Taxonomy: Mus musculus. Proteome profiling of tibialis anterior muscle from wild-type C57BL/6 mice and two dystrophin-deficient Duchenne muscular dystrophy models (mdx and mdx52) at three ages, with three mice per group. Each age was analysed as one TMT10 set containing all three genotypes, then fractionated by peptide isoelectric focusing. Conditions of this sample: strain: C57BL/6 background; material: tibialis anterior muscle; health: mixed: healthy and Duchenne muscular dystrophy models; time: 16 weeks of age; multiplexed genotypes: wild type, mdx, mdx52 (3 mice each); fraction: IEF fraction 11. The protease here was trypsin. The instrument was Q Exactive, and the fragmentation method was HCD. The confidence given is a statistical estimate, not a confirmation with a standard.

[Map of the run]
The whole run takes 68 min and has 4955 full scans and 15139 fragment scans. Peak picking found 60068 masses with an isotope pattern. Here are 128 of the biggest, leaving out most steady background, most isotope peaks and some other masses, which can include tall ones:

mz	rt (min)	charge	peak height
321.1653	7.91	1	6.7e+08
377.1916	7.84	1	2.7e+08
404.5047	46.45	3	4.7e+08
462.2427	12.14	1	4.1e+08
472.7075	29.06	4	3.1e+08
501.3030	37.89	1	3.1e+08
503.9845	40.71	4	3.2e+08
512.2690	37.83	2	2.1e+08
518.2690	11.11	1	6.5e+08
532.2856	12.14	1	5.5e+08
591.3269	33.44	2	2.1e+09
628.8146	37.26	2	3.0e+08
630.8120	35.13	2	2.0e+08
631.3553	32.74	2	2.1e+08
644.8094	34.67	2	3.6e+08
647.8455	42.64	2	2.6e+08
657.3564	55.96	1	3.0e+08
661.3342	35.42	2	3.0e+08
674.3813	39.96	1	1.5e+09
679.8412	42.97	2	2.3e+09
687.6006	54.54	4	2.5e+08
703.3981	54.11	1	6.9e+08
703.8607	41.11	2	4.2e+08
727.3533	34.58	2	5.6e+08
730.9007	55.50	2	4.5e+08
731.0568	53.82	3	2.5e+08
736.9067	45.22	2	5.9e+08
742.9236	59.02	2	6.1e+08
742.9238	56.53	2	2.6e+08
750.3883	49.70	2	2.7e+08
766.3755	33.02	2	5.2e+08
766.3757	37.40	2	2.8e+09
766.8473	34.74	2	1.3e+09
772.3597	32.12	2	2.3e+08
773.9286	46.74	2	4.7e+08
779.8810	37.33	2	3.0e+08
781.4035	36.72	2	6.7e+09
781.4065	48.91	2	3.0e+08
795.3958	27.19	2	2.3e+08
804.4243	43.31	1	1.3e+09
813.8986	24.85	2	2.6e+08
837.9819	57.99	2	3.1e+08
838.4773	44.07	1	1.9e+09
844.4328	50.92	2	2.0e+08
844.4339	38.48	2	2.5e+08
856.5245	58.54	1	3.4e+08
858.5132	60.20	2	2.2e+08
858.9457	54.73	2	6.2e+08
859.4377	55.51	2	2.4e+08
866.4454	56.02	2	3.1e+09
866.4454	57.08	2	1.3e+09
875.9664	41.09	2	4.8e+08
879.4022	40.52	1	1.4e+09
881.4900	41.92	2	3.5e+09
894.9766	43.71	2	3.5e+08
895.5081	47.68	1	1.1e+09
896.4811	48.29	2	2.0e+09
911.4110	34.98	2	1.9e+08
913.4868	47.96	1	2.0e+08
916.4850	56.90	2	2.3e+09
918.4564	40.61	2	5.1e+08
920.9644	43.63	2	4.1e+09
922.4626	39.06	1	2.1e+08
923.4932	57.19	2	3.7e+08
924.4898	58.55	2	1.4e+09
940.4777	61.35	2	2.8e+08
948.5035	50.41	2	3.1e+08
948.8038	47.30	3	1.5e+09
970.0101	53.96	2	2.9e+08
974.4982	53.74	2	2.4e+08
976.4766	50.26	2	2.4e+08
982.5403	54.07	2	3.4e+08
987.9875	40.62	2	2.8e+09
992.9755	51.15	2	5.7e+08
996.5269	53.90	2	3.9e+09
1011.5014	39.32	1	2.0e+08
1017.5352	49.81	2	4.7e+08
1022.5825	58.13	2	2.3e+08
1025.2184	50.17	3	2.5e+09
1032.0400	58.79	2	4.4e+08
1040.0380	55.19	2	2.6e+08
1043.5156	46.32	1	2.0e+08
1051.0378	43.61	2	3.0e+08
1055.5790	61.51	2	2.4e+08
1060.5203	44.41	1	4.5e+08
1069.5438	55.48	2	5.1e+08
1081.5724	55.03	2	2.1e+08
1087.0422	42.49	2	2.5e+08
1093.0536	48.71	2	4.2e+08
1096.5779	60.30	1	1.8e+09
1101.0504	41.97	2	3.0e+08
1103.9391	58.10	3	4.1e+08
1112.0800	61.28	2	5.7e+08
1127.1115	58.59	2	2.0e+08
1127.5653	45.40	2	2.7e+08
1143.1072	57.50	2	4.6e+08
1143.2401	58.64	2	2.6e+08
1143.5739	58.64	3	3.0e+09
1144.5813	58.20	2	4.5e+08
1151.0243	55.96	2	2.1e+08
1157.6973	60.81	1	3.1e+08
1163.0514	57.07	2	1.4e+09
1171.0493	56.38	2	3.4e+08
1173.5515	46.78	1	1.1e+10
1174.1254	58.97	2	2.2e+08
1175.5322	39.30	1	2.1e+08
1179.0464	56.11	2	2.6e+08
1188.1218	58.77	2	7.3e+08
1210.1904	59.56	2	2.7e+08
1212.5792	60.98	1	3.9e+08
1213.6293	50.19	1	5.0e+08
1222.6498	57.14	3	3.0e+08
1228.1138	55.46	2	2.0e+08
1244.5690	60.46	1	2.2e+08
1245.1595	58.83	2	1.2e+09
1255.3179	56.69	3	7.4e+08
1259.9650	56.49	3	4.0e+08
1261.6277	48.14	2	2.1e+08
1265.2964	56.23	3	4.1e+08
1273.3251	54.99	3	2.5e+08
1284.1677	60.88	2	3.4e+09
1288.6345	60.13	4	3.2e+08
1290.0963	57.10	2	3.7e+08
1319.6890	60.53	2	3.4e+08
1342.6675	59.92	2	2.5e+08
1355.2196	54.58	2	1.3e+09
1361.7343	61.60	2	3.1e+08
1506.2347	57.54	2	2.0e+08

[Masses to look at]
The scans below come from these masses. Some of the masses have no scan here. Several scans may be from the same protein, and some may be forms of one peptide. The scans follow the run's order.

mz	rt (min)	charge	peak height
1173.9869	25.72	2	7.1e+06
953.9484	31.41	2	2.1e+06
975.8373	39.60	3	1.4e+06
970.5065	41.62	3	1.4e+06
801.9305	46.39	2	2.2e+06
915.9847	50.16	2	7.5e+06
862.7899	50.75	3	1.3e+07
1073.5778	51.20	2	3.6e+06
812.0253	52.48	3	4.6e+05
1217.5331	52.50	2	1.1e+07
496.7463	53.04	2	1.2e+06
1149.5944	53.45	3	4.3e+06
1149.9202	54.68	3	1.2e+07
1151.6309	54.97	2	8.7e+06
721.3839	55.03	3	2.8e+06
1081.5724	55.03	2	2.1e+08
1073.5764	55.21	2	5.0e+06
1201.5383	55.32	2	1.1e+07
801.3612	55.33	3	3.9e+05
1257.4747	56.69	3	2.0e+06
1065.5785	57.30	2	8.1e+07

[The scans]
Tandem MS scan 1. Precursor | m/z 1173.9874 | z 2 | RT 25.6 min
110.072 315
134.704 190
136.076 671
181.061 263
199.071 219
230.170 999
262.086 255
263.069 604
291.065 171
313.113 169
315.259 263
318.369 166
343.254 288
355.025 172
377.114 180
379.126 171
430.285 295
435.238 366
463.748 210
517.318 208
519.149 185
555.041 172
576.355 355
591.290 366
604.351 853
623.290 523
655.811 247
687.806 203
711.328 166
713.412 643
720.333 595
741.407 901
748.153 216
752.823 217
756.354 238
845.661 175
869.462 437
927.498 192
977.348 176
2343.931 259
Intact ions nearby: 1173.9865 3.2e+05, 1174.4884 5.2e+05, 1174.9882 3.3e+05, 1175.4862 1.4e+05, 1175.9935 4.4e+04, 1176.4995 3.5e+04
Peak assignments: 110.072 (imm. H), 136.076 (imm. Y), 230.170 (whole tag), 262.086 (internal GM(+15.99)G), 315.259 (a1), 343.254 (b1), 377.114 (internal NM(+15.99)D), 430.285 (b2), 517.318 (b3), 576.355 (a4), 604.351 (b4), 623.290 (b10^2+), 687.806 (b11^2+), 713.412 (a5), 741.407 (b5), 869.462 (b6)
Possible sequences:
1. (+229.16)-LSSSHQGM(+15.99)GDEEAYNM(+15.99)DTN (fairly confident, 90%)
Protein: Ubiquitin carboxyl-terminal hydrolase 4 (Usp4, P35123)

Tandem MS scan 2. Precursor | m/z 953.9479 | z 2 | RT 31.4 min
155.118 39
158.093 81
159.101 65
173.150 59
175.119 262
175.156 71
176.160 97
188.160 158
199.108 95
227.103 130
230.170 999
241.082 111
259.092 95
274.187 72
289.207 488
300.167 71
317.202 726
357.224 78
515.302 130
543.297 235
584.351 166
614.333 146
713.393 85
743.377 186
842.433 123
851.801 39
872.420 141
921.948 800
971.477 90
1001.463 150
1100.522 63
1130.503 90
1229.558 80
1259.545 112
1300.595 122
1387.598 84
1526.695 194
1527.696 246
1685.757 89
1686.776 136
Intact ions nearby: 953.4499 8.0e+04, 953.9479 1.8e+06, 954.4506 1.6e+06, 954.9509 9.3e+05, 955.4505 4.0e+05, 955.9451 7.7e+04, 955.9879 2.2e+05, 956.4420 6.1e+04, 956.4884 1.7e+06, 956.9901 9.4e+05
Peak assignments: 158.093 (y1-NH3), 175.119 (y1), 199.108 (internal PE-CO), 227.103 (internal PE), 230.170 (whole tag), 241.082 (internal EE-H2O), 259.092 (internal EE), 274.187 (y2), 289.207 (a1), 317.202 (b1), 357.224 (y3-CH4SO), 515.302 (a3), 543.297 (b3), 584.351 (y5-CH4SO), 614.333 (b4), 713.393 (y6-CH4SO), 743.377 (b5), 842.433 (y7-CH4SO), 872.420 (b6), 921.948 (precursor-CH4SO^2+), 971.477 (y8-CH4SO), 1001.463 (b7), 1100.522 (y9-CH4SO), 1130.503 (b8), 1229.558 (y10-CH4SO), 1259.545 (b9), 1300.595 (y11-CH4SO), 1387.598 (b10), 1526.695 (y13-CH4SO), 1527.696 (y13-CH4SO isotope)
Possible sequences:
1. (+229.16)-SPEAEEEEEQVM(+15.99)VR (confident, 99%)
Protein: Nestin (Nes, Q6P5H2)

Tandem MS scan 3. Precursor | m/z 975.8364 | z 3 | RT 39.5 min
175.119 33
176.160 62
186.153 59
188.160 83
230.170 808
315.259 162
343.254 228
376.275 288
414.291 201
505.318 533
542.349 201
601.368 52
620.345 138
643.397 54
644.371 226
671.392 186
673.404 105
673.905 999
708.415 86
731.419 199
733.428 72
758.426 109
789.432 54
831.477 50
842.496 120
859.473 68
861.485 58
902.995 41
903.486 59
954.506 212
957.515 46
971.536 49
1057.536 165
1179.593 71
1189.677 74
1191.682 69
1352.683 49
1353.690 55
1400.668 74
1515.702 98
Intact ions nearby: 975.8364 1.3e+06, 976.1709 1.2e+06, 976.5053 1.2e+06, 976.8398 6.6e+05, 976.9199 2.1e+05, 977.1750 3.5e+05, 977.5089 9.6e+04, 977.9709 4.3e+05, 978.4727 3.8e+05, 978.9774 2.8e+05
Peak assignments: 230.170 (whole tag), 315.259 (a1), 343.254 (b1), 376.275 (y1), 414.291 (b2), 505.318 (y2), 542.349 (b3), 620.345 (y3), 643.397 (a4), 671.392 (b4), 673.905 (y7^2+), 731.419 (y8^2+), 733.428 (y4), 758.426 (b5), 831.477 (a6), 859.473 (b6), 861.485 (y5), 902.995 (y11^2+), 954.506 (precursor-CH4SO^3+), 971.536 (y6-H2O), 1057.536 (b8-CH4SO), 1400.668 (b11-CH4SO), 1515.702 (b12-CH4SO)
Possible sequences:
1. (+229.16)-LAQESTM(+15.99)DVEN(+0.98)DK(+229.16)QQLDEK(+229.16) (confident, 98%)
Protein: Myosin-1 (Myh1, Q5SX40)

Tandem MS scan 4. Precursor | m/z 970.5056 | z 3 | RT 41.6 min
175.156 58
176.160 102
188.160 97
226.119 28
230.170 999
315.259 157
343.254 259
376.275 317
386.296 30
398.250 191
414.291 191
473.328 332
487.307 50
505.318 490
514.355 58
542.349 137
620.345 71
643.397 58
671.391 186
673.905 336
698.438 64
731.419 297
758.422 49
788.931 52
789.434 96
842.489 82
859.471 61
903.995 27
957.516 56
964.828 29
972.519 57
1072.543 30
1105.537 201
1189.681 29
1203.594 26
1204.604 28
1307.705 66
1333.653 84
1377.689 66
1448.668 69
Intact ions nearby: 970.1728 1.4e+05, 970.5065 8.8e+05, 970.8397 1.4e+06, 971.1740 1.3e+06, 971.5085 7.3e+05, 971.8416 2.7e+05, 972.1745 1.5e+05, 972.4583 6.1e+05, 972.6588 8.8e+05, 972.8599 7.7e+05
Relative to scan 3, this peptide measures about 15.99 Da lighter. The peaks in common include scan 3's b4, b5, b6, y1, y2, y3, y7^2+ and y8^2+.
Peak assignments: 230.170 (whole tag), 315.259 (a1), 343.254 (b1), 376.275 (y1), 386.296 (a2), 414.291 (b2), 487.307 (y2-H2O), 505.318 (y2), 514.355 (a3), 542.349 (b3), 620.345 (y3), 643.397 (a4), 671.391 (b4), 673.905 (y7^2+), 731.419 (y8^2+), 758.422 (b5), 788.931 (y9^2+), 789.434 (y9^2+ isotope), 859.471 (b6), 964.828 (precursor-NH3^3+), 1105.537 (b8), 1204.604 (b9), 1333.653 (b10), 1448.668 (b11)
Possible sequences:
1. (+229.16)-LAQESTMDVEN(+0.98)DK(+229.16)QQLDEK(+229.16) (confident, 99%)
Protein: Myosin-1 (Myh1, Q5SX40)

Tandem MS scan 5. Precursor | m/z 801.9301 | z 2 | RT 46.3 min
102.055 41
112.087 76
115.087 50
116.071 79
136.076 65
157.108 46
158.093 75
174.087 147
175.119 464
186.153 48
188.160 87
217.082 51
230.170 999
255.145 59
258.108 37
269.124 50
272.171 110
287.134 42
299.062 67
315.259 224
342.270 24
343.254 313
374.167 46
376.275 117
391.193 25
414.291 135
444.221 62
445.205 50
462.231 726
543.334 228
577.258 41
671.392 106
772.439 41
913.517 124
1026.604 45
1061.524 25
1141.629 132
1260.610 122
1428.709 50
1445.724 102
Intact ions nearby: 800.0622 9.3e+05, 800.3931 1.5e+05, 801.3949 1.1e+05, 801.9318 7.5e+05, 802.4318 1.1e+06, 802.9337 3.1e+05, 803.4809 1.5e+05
Peak assignments: 102.055 (imm. E), 112.087 (imm. R-NH3), 157.108 (y1-H2O), 158.093 (y1-NH3), 175.119 (y1), 217.082 (internal SE), 230.170 (whole tag), 258.108 (internal EQ), 287.134 (y2-NH3), 315.259 (a1), 343.254 (b1), 374.167 (y3-NH3), 391.193 (y3), 414.291 (b2), 444.221 (y4-H2O), 445.205 (y4-NH3), 462.231 (y4), 543.334 (b3), 577.258 (y5), 671.392 (b4), 913.517 (b6), 1026.604 (b7), 1141.629 (b8), 1260.610 (y11)
Possible sequences:
1. (+229.16)-IAEQELLDASER (confident, 99%)
Protein: Myosin-1 (Myh1, Q5SX40) (or a close relative)

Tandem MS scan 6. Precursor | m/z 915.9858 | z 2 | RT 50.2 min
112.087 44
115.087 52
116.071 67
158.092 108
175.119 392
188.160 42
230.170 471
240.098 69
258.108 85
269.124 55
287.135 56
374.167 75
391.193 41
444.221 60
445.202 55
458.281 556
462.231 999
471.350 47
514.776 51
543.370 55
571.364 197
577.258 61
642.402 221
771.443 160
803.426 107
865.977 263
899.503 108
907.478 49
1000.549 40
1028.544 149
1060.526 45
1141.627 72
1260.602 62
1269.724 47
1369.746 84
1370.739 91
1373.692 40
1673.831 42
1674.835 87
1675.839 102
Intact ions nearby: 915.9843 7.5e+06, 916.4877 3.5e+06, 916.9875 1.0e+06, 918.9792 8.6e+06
Relative to scan 5, the neutral mass is about 228.11 Da heavier. The peaks in common include that scan's y1, y3, y4, y5 and y11. Moved by the same mass: that scan's b1 to 571.364 (b2 here), b2 to 642.402 (b3 here), b3 to 771.443 (b4 here), b4 to 899.503 (b5 here), b6 to 1141.627 (b7 here).
Peak assignments: 112.087 (imm. R-NH3), 158.092 (y1-NH3), 175.119 (y1), 230.170 (whole tag), 240.098 (internal EQ-H2O), 258.108 (internal EQ), 287.135 (y2-NH3), 374.167 (y3-NH3), 391.193 (y3), 444.221 (y4-H2O), 445.202 (y4-NH3), 458.281 (b1), 462.231 (y4), 514.776 (b6^2+), 543.370 (a2), 571.364 (b2), 577.258 (y5), 642.402 (b3), 771.443 (b4), 803.426 (y7), 899.503 (b5), 907.478 (precursor-NH3^2+), 1000.549 (a6), 1028.544 (b6), 1060.526 (y9), 1141.627 (b7), 1260.602 (y11), 1369.746 (b9), 1370.739 (b9 isotope), 1373.692 (y12)
Possible sequences:
1. (+229.16)-K(+100.02)IAEQELLDASER (fairly confident, 90%)
Protein: Myosin-1 (Myh1, Q5SX40) (or a close relative)

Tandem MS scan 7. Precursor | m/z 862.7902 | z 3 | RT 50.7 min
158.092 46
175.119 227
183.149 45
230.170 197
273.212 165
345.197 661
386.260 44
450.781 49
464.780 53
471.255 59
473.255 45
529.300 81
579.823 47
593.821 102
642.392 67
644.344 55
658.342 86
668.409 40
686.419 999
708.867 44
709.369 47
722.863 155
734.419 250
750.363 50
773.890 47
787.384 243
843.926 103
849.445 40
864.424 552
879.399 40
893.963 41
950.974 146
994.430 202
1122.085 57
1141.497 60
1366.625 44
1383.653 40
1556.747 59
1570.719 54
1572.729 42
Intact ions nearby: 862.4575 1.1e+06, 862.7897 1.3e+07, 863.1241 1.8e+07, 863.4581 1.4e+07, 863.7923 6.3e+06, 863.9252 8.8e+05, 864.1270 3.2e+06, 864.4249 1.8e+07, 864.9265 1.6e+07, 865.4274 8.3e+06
Peak assignments: 158.092 (y1-NH3), 175.119 (y1), 230.170 (whole tag), 345.197 (b1), 464.780 (b4^2+), 529.300 (b5^2+), 593.821 (b6^2+), 658.342 (b7^2+), 668.409 (y6-H2O), 686.419 (y6), 722.863 (b8^2+), 787.384 (b9^2+), 843.926 (b10^2+), 950.974 (b12^2+), 1556.747 (b9-NH3)
Possible sequences:
1. (+229.16)-DPK(+229.16)EEEEEELVDPLTTVR (confident, 99%)
Protein: Cytochrome b-c1 complex subunit 6, mitochondrial (Uqcrh, P99028)

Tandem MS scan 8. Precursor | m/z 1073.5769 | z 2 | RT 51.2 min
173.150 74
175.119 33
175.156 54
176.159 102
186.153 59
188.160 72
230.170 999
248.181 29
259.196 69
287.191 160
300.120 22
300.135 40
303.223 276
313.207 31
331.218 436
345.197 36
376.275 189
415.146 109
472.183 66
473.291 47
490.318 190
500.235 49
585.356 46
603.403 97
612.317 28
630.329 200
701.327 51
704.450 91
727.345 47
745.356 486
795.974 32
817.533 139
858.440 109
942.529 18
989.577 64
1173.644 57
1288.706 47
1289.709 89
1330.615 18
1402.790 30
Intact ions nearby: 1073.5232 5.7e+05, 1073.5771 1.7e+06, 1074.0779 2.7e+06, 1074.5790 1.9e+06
Peak assignments: 230.170 (whole tag), 300.120 (internal PSD), 300.135 (internal PW(+15.99)), 303.223 (a1), 331.218 (b1), 376.275 (y1), 415.146 (internal PSDD), 472.183 (internal PW(+15.99)GD), 473.291 (y2-NH3), 490.318 (y2), 603.403 (y3), 612.317 (b4-H2O), 630.329 (b4), 704.450 (y4), 727.345 (b5-H2O), 745.356 (b5), 817.533 (y5), 858.440 (b6), 989.577 (y7), 1173.644 (y8-H2O), 1288.706 (y9)
Possible sequences:
1. (+229.16)-TPSDDLPW(+15.99)GDLTLNK(+229.16) (tentative, 55%)
2. (+229.16)-TPSDDLP(+15.99)WGDLTLNK(+229.16) (doubtful, 15%)
The fragments leave the site open.
Protein: Junctional sarcoplasmic reticulum protein 1 (Jsrp1, Q3MI48), if the peptide is right

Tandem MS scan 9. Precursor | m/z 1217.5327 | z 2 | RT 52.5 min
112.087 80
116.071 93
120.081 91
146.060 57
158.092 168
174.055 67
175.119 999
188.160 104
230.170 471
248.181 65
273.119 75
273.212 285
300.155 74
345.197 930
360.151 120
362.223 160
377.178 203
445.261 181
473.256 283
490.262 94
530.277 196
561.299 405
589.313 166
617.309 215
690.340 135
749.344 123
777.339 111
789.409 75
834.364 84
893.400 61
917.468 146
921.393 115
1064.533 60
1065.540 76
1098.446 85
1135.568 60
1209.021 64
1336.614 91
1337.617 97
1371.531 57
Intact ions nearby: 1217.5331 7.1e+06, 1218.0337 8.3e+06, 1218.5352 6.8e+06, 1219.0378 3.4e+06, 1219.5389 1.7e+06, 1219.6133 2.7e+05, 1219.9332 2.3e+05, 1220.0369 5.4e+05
Peak assignments: 112.087 (imm. R-NH3), 120.081 (imm. F), 158.092 (y1-NH3), 175.119 (y1), 230.170 (whole tag), 273.119 (y2-NH3), 300.155 (internal AVE), 345.197 (b1), 360.151 (y3-NH3), 377.178 (y3), 445.261 (a2), 473.256 (b2), 490.262 (y4), 530.277 (b3), 561.299 (y5), 589.313 (a4), 617.309 (b4), 690.340 (y6), 749.344 (a5), 777.339 (b5), 789.409 (y7), 834.364 (b6), 893.400 (a7), 917.468 (y9), 921.393 (b7), 1064.533 (y10), 1065.540 (y10 isotope), 1135.568 (y11), 1209.021 (precursor-NH3^2+), 1336.614 (y12-NH3), 1337.617 (y12-NH3 isotope)
Possible sequences:
1. (+229.16)-DQGSC(+57.02)GSC(+57.02)W(+31.99)AFGAVEAISDR (fairly confident, 90%)
Protein: Cathepsin B (Ctsb, P10605)

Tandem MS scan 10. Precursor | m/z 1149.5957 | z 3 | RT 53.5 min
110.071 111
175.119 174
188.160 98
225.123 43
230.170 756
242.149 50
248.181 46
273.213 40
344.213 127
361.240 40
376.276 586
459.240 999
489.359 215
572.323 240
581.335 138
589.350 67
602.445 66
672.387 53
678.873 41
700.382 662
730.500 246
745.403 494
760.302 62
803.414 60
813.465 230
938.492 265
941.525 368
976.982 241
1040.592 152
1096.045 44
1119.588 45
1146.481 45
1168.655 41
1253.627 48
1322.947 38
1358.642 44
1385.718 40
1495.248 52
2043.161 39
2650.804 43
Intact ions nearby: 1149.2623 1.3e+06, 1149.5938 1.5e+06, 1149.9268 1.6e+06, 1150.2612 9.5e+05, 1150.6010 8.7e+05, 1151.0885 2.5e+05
Peak assignments: 230.170 (whole tag), 242.149 (internal LQ), 344.213 (b1), 376.276 (y1), 459.240 (b2), 489.359 (y2), 572.323 (b3), 581.335 (y7^2+), 602.445 (y3), 672.387 (a4), 700.382 (b4), 730.500 (y4), 803.414 (y11^2+), 813.465 (b5), 941.525 (b6), 1040.592 (b7), 1168.655 (b8), 1253.627 (y20^2+)
Possible sequences:
1. (+229.16)-NDLQLQVQSEADSLADAEERC(+57.02)DQLIK(+229.16) (fairly confident, 90%)
Protein: Myosin-1 (Myh1, Q5SX40)

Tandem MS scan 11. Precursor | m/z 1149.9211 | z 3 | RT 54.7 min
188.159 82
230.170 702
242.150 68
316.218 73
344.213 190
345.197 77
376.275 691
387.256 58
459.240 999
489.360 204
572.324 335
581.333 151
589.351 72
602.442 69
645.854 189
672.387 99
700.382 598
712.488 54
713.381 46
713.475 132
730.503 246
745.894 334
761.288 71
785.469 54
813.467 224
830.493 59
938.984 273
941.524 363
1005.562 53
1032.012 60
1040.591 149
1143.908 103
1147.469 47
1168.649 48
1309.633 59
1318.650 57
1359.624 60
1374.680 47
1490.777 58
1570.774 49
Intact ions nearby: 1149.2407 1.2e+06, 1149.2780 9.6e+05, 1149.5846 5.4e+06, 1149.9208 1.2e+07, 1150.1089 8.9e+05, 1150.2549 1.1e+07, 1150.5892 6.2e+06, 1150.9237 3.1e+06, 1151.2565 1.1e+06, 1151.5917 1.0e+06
Peak assignments: 230.170 (whole tag), 242.150 (internal LQ), 316.218 (a1), 344.213 (b1), 376.275 (y1), 459.240 (b2), 489.360 (y2), 572.324 (b3), 581.333 (y7^2+), 602.442 (y3), 645.854 (y8^2+), 672.387 (a4), 700.382 (b4), 712.488 (y4-H2O), 713.475 (y4-NH3), 730.503 (y4), 745.894 (y10^2+), 785.469 (a5), 813.467 (b5), 938.984 (y14^2+), 941.524 (b6), 1005.562 (y6), 1032.012 (y16^2+), 1040.591 (b7), 1143.908 (precursor-NH3^3+), 1168.649 (b8), 1490.777 (y10)
Possible sequences:
1. (+229.16)-NDLQLQVQSEADSLADAEERC(+57.02)DQLIK(+229.16) selected as M+1 (fairly confident, 90%)
Protein: Myosin-1 (Myh1, Q5SX40)

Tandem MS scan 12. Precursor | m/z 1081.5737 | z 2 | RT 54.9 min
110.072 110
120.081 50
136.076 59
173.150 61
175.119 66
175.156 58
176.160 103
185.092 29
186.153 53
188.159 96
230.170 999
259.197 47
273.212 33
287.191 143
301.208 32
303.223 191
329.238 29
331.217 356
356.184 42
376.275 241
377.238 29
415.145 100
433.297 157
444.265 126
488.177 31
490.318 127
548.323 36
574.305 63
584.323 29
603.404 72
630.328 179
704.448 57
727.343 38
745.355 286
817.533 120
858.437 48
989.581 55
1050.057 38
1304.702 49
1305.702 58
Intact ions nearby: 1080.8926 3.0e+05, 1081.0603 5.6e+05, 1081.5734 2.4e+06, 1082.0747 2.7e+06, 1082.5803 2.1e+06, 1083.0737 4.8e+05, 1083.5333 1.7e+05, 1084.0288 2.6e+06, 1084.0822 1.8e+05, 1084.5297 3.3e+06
Peak assignments: 185.092 (internal PS), 230.170 (whole tag), 303.223 (a1), 331.217 (b1), 376.275 (y1), 415.145 (internal PSDD), 488.177 (internal PW(+31.99)GD), 490.318 (y2), 603.404 (y3), 630.328 (b4), 704.448 (y4), 727.343 (b5-H2O), 745.355 (b5), 817.533 (y5), 858.437 (b6), 989.581 (y7), 1304.702 (y9), 1305.702 (y9 isotope)
Possible sequences:
1. (+229.16)-TPSDDLPW(+31.99)GDLTLNK(+229.16) (fairly confident, 90%)
Protein: Junctional sarcoplasmic reticulum protein 1 (Jsrp1, Q3MI48)

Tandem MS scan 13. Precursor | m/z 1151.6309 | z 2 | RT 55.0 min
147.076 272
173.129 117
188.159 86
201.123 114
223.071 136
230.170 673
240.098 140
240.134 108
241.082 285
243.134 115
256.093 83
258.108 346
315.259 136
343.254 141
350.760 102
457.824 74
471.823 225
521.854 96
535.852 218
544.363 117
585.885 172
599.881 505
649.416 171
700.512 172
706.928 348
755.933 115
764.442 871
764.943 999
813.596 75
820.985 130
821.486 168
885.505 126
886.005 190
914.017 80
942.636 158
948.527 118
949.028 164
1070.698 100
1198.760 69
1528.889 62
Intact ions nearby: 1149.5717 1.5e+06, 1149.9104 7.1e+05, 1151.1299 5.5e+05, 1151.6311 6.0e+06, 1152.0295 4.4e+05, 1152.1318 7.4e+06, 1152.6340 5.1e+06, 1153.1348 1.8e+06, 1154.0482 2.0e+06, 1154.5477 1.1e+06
Peak assignments: 147.076 (y1), 173.129 (internal SL-CO), 201.123 (internal SL), 230.170 (whole tag), 243.134 (internal LE), 258.108 (y2-H2O), 315.259 (a1), 343.254 (b1), 700.512 (b2), 706.928 (b8^2+), 755.933 (b9-NH3^2+), 764.442 (b9^2+), 764.943 (b9^2+ isotope), 813.596 (b3), 820.985 (b10^2+), 821.486 (b10^2+ isotope), 885.505 (b11^2+), 886.005 (b11^2+ isotope), 914.017 (b12^2+), 942.636 (b4), 948.527 (b13-H2O^2+), 949.028 (b13-NH3^2+), 1070.698 (b5), 1198.760 (b6)
Possible sequences:
1. (+229.16)-IK(+229.16)LEQQVDDLEGSLEQ (confident, 99%)
Protein: Myosin-1 (Myh1, Q5SX40) (or a close relative)

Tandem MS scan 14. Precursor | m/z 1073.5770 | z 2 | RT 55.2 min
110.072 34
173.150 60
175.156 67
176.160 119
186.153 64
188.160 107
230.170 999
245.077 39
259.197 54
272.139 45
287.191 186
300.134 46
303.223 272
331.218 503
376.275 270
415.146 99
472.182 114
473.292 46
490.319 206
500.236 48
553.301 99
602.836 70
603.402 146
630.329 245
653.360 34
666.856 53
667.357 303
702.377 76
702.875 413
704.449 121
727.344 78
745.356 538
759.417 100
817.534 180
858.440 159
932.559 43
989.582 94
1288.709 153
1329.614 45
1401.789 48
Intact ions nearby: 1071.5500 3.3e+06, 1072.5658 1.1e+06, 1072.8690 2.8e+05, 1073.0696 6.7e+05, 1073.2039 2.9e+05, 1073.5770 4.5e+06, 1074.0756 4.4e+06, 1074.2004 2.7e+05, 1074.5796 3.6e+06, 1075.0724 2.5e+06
Relative to scan 12, the neutral mass is about 15.99 Da lighter. Shared peaks include that scan's b5, b6, y1, y2, y3, y4, y5 and y7. Shifted by that mass: that scan's y9 to 1288.709.
Peak assignments: 230.170 (whole tag), 272.139 (internal PW(+15.99)-CO), 300.134 (internal PW(+15.99)), 303.223 (a1), 331.218 (b1), 376.275 (y1), 415.146 (internal PSDD), 472.182 (internal PW(+15.99)GD), 473.292 (y2-NH3), 490.319 (y2), 603.402 (y3), 630.329 (b4), 704.449 (y4), 727.344 (b5-H2O), 745.356 (b5), 817.534 (y5), 858.440 (b6), 932.559 (y6), 989.582 (y7), 1288.709 (y9), 1329.614 (b10), 1401.789 (y10)
Possible sequences:
1. (+229.16)-TPSDDLPW(+15.99)GDLTLNK(+229.16) (tentative, 50%)
2. (+229.16)-TPSDDLP(+15.99)WGDLTLNK(+229.16) (doubtful, 25%)
The fragments leave the site open.
Protein: Junctional sarcoplasmic reticulum protein 1 (Jsrp1, Q3MI48), if the peptide is right

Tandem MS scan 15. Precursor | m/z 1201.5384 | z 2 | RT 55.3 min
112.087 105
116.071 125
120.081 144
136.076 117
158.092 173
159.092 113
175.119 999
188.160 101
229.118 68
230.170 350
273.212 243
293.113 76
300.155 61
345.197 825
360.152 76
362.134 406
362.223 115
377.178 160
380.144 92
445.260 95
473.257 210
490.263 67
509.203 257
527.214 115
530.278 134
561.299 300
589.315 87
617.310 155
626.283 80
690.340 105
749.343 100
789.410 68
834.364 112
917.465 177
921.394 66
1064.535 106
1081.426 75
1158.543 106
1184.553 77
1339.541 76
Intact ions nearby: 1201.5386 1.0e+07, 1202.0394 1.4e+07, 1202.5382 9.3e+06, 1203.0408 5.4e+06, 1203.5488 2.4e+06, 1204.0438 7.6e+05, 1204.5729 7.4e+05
Against scan 9, this peptide measures about 31.99 Da lighter. Shared peaks include scan 9's y1, y3, y4, y5, y6, y7, y9 and y10.
Peak assignments: 112.087 (imm. R-NH3), 120.081 (imm. F), 158.092 (y1-NH3), 159.092 (imm. W), 175.119 (y1), 229.118 (internal VE), 230.170 (whole tag), 300.155 (internal AVE), 345.197 (b1), 360.152 (y3-NH3), 377.178 (y3), 445.260 (a2), 473.257 (b2), 490.263 (y4), 530.278 (b3), 561.299 (y5), 589.315 (a4), 617.310 (b4), 690.340 (y6), 789.410 (y7), 834.364 (b6), 917.465 (y9), 921.394 (b7), 1064.535 (y10), 1081.426 (b8)
Possible sequences:
1. (+229.16)-DQGSC(+57.02)GSC(+57.02)WAFGAVEAISDR (confident, 99%)
Protein: Cathepsin B (Ctsb, P10605)

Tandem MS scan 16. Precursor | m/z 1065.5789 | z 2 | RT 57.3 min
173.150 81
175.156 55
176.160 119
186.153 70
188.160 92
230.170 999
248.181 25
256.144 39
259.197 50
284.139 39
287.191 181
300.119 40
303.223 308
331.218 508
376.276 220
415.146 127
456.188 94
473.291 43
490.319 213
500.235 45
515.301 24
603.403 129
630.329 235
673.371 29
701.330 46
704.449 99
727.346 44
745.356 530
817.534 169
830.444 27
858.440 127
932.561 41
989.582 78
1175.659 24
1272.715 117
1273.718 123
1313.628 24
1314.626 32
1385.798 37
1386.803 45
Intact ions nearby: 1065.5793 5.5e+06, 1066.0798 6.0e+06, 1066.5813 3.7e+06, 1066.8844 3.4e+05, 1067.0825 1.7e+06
Relative to scan 12, the neutral mass is about 31.99 Da lighter. Shared peaks include scan 12's b5, b6, y1, y2, y3, y4, y5 and y7. Shifted by that mass: scan 12's y9 to 1272.715.
Peak assignments: 230.170 (whole tag), 256.144 (internal PW-CO), 284.139 (internal PW), 300.119 (internal PSD), 303.223 (a1), 331.218 (b1), 376.276 (y1), 415.146 (internal PSDD), 456.188 (internal PWGD), 473.291 (y2-NH3), 490.319 (y2), 515.301 (b3), 603.403 (y3), 630.329 (b4), 704.449 (y4), 727.346 (b5-H2O), 745.356 (b5), 817.534 (y5), 830.444 (a6), 858.440 (b6), 932.561 (y6), 989.582 (y7), 1175.659 (y8), 1272.715 (y9), 1273.718 (y9 isotope), 1313.628 (b10), 1314.626 (b10 isotope), 1385.798 (y10), 1386.803 (y10 isotope)
Possible sequences:
1. (+229.16)-TPSDDLPWGDLTLNK(+229.16) (confident, 99%)
Protein: Junctional sarcoplasmic reticulum protein 1 (Jsrp1, Q3MI48)

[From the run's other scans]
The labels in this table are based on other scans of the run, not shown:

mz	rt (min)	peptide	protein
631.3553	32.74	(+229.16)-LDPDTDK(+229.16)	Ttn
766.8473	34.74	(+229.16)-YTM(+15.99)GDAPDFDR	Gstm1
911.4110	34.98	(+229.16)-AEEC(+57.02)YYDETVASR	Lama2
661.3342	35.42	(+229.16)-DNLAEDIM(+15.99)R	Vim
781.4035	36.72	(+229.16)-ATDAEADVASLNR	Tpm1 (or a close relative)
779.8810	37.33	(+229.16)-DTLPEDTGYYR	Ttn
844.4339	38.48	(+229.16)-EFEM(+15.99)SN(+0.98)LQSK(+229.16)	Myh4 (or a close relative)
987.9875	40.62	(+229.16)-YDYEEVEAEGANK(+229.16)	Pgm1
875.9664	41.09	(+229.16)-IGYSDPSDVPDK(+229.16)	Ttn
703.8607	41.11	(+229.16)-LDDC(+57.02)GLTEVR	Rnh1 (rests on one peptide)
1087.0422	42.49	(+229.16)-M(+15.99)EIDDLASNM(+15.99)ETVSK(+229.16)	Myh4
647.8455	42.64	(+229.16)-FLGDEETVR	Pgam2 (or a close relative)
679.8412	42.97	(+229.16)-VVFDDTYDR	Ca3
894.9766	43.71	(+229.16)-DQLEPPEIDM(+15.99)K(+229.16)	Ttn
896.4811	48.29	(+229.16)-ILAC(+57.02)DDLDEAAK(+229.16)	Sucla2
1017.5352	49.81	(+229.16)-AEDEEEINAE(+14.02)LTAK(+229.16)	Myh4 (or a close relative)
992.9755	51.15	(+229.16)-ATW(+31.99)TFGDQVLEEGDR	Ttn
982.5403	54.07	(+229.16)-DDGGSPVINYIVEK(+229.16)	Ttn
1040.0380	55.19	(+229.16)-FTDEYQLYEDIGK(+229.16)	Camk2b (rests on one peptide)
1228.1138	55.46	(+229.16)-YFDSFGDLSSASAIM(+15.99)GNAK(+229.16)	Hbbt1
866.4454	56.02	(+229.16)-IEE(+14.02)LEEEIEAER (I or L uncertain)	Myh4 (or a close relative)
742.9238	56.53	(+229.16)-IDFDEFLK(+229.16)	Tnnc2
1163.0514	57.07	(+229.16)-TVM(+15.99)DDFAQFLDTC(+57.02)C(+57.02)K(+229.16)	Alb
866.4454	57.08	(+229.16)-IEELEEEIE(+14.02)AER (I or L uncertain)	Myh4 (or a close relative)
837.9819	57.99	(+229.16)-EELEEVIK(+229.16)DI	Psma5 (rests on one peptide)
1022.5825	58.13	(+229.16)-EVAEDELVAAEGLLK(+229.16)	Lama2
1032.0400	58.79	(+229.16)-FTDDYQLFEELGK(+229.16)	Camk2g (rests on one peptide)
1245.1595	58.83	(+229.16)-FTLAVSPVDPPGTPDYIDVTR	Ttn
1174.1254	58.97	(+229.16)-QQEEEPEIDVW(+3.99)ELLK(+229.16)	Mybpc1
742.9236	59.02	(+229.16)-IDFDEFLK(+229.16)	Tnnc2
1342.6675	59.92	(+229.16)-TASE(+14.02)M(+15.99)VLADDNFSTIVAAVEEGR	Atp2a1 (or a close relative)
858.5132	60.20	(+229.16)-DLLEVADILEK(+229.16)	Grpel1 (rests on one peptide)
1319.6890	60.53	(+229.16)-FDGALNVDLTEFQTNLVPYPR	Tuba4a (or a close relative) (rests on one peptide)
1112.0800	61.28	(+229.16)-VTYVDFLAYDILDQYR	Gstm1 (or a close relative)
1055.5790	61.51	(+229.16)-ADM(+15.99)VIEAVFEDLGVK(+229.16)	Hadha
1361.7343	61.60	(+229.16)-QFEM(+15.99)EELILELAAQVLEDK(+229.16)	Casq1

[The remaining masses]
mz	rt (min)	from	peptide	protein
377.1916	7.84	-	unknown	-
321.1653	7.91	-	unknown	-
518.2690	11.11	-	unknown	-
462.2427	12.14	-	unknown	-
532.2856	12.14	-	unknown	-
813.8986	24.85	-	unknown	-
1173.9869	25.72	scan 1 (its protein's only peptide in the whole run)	(+229.16)-LSSSHQGM(+15.99)GDEEAYNM(+15.99)DTN	Usp4 (rests on one peptide)
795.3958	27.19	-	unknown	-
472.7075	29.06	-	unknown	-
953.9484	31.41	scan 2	(+229.16)-SPEAEEEEEQVM(+15.99)VR	Nes
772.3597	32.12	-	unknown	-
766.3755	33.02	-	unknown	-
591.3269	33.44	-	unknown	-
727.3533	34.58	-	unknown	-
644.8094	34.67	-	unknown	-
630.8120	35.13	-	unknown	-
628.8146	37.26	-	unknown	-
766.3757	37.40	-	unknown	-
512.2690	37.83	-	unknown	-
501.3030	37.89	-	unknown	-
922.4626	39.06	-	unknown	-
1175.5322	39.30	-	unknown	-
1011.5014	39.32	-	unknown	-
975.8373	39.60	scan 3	(+229.16)-LAQESTM(+15.99)DVEN(+0.98)DK(+229.16)QQLDEK(+229.16)	Myh1
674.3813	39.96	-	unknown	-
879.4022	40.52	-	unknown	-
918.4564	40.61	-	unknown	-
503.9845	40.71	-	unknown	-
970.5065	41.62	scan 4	(+229.16)-LAQESTMDVEN(+0.98)DK(+229.16)QQLDEK(+229.16)	Myh1
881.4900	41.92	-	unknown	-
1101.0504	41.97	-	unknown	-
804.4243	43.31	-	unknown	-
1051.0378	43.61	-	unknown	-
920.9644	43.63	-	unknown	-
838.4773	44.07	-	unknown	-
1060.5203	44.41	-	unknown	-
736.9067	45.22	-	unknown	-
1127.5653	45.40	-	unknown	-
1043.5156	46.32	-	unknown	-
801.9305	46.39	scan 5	(+229.16)-IAEQELLDASER	Myh1 (or a close relative)
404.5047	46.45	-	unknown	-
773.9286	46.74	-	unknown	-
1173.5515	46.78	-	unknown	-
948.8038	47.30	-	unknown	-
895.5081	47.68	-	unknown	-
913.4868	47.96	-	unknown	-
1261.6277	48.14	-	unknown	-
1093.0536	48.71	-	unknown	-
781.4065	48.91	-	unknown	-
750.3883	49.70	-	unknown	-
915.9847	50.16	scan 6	(+229.16)-K(+100.02)IAEQELLDASER	Myh1 (or a close relative)
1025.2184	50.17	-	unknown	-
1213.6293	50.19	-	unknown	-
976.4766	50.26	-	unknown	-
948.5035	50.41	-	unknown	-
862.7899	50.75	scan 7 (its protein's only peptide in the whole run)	(+229.16)-DPK(+229.16)EEEEEELVDPLTTVR	Uqcrh (rests on one peptide)
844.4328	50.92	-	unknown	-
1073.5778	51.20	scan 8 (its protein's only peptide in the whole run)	(+229.16)-TPSDDLPW(+15.99)GDLTLNK(+229.16) (uncertain)	Jsrp1, if the peptide is right (rests on one peptide)
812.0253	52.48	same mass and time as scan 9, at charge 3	(+229.16)-DQGSC(+57.02)GSC(+57.02)W(+31.99)AFGAVEAISDR	Ctsb
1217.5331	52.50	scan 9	(+229.16)-DQGSC(+57.02)GSC(+57.02)W(+31.99)AFGAVEAISDR	Ctsb
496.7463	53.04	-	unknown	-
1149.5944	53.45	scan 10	(+229.16)-NDLQLQVQSEADSLADAEERC(+57.02)DQLIK(+229.16)	Myh1
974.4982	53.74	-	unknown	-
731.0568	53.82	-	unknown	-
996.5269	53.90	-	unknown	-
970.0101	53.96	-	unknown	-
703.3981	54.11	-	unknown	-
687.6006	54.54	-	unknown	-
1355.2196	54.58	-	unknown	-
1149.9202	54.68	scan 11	(+229.16)-NDLQLQVQSEADSLADAEERC(+57.02)DQLIK(+229.16) selected as M+1	Myh1
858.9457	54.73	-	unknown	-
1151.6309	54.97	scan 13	(+229.16)-IK(+229.16)LEQQVDDLEGSLEQ	Myh1 (or a close relative)
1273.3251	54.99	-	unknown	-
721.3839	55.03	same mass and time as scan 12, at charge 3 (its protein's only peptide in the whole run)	(+229.16)-TPSDDLPW(+31.99)GDLTLNK(+229.16)	Jsrp1 (rests on one peptide)
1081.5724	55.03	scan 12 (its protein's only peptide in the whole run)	(+229.16)-TPSDDLPW(+31.99)GDLTLNK(+229.16)	Jsrp1 (rests on one peptide)
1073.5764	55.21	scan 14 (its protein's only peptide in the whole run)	(+229.16)-TPSDDLPW(+15.99)GDLTLNK(+229.16) (uncertain)	Jsrp1, if the peptide is right (rests on one peptide)
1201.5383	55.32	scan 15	(+229.16)-DQGSC(+57.02)GSC(+57.02)WAFGAVEAISDR	Ctsb
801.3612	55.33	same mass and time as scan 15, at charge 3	(+229.16)-DQGSC(+57.02)GSC(+57.02)WAFGAVEAISDR	Ctsb
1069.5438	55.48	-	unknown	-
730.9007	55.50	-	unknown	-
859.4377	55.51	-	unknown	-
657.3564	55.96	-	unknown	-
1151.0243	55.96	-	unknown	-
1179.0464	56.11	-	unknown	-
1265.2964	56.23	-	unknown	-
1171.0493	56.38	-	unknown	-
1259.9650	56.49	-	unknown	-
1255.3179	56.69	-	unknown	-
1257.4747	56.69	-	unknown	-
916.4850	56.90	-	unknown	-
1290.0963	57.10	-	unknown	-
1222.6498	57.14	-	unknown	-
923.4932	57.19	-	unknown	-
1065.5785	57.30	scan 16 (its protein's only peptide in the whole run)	(+229.16)-TPSDDLPWGDLTLNK(+229.16)	Jsrp1 (rests on one peptide)
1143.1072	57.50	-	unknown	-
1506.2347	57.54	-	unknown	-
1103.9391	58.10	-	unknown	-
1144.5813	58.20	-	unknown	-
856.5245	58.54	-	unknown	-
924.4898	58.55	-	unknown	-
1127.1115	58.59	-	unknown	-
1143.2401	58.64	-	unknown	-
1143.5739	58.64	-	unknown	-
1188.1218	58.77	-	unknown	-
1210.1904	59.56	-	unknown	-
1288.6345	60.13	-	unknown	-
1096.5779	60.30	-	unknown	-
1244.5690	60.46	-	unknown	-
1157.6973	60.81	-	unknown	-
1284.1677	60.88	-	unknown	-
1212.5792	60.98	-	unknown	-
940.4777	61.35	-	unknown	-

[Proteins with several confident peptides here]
- Scans 3, 4, 5, 6, 10, 11 and 13: 5 peptides of Myosin-1 (Myh1, Q5SX40). These scans cover residues 892-917, 1032-1047, 1068-1086 and 1707-1719 of its 1942 residues. 3 of the peptides could also come from a close relative.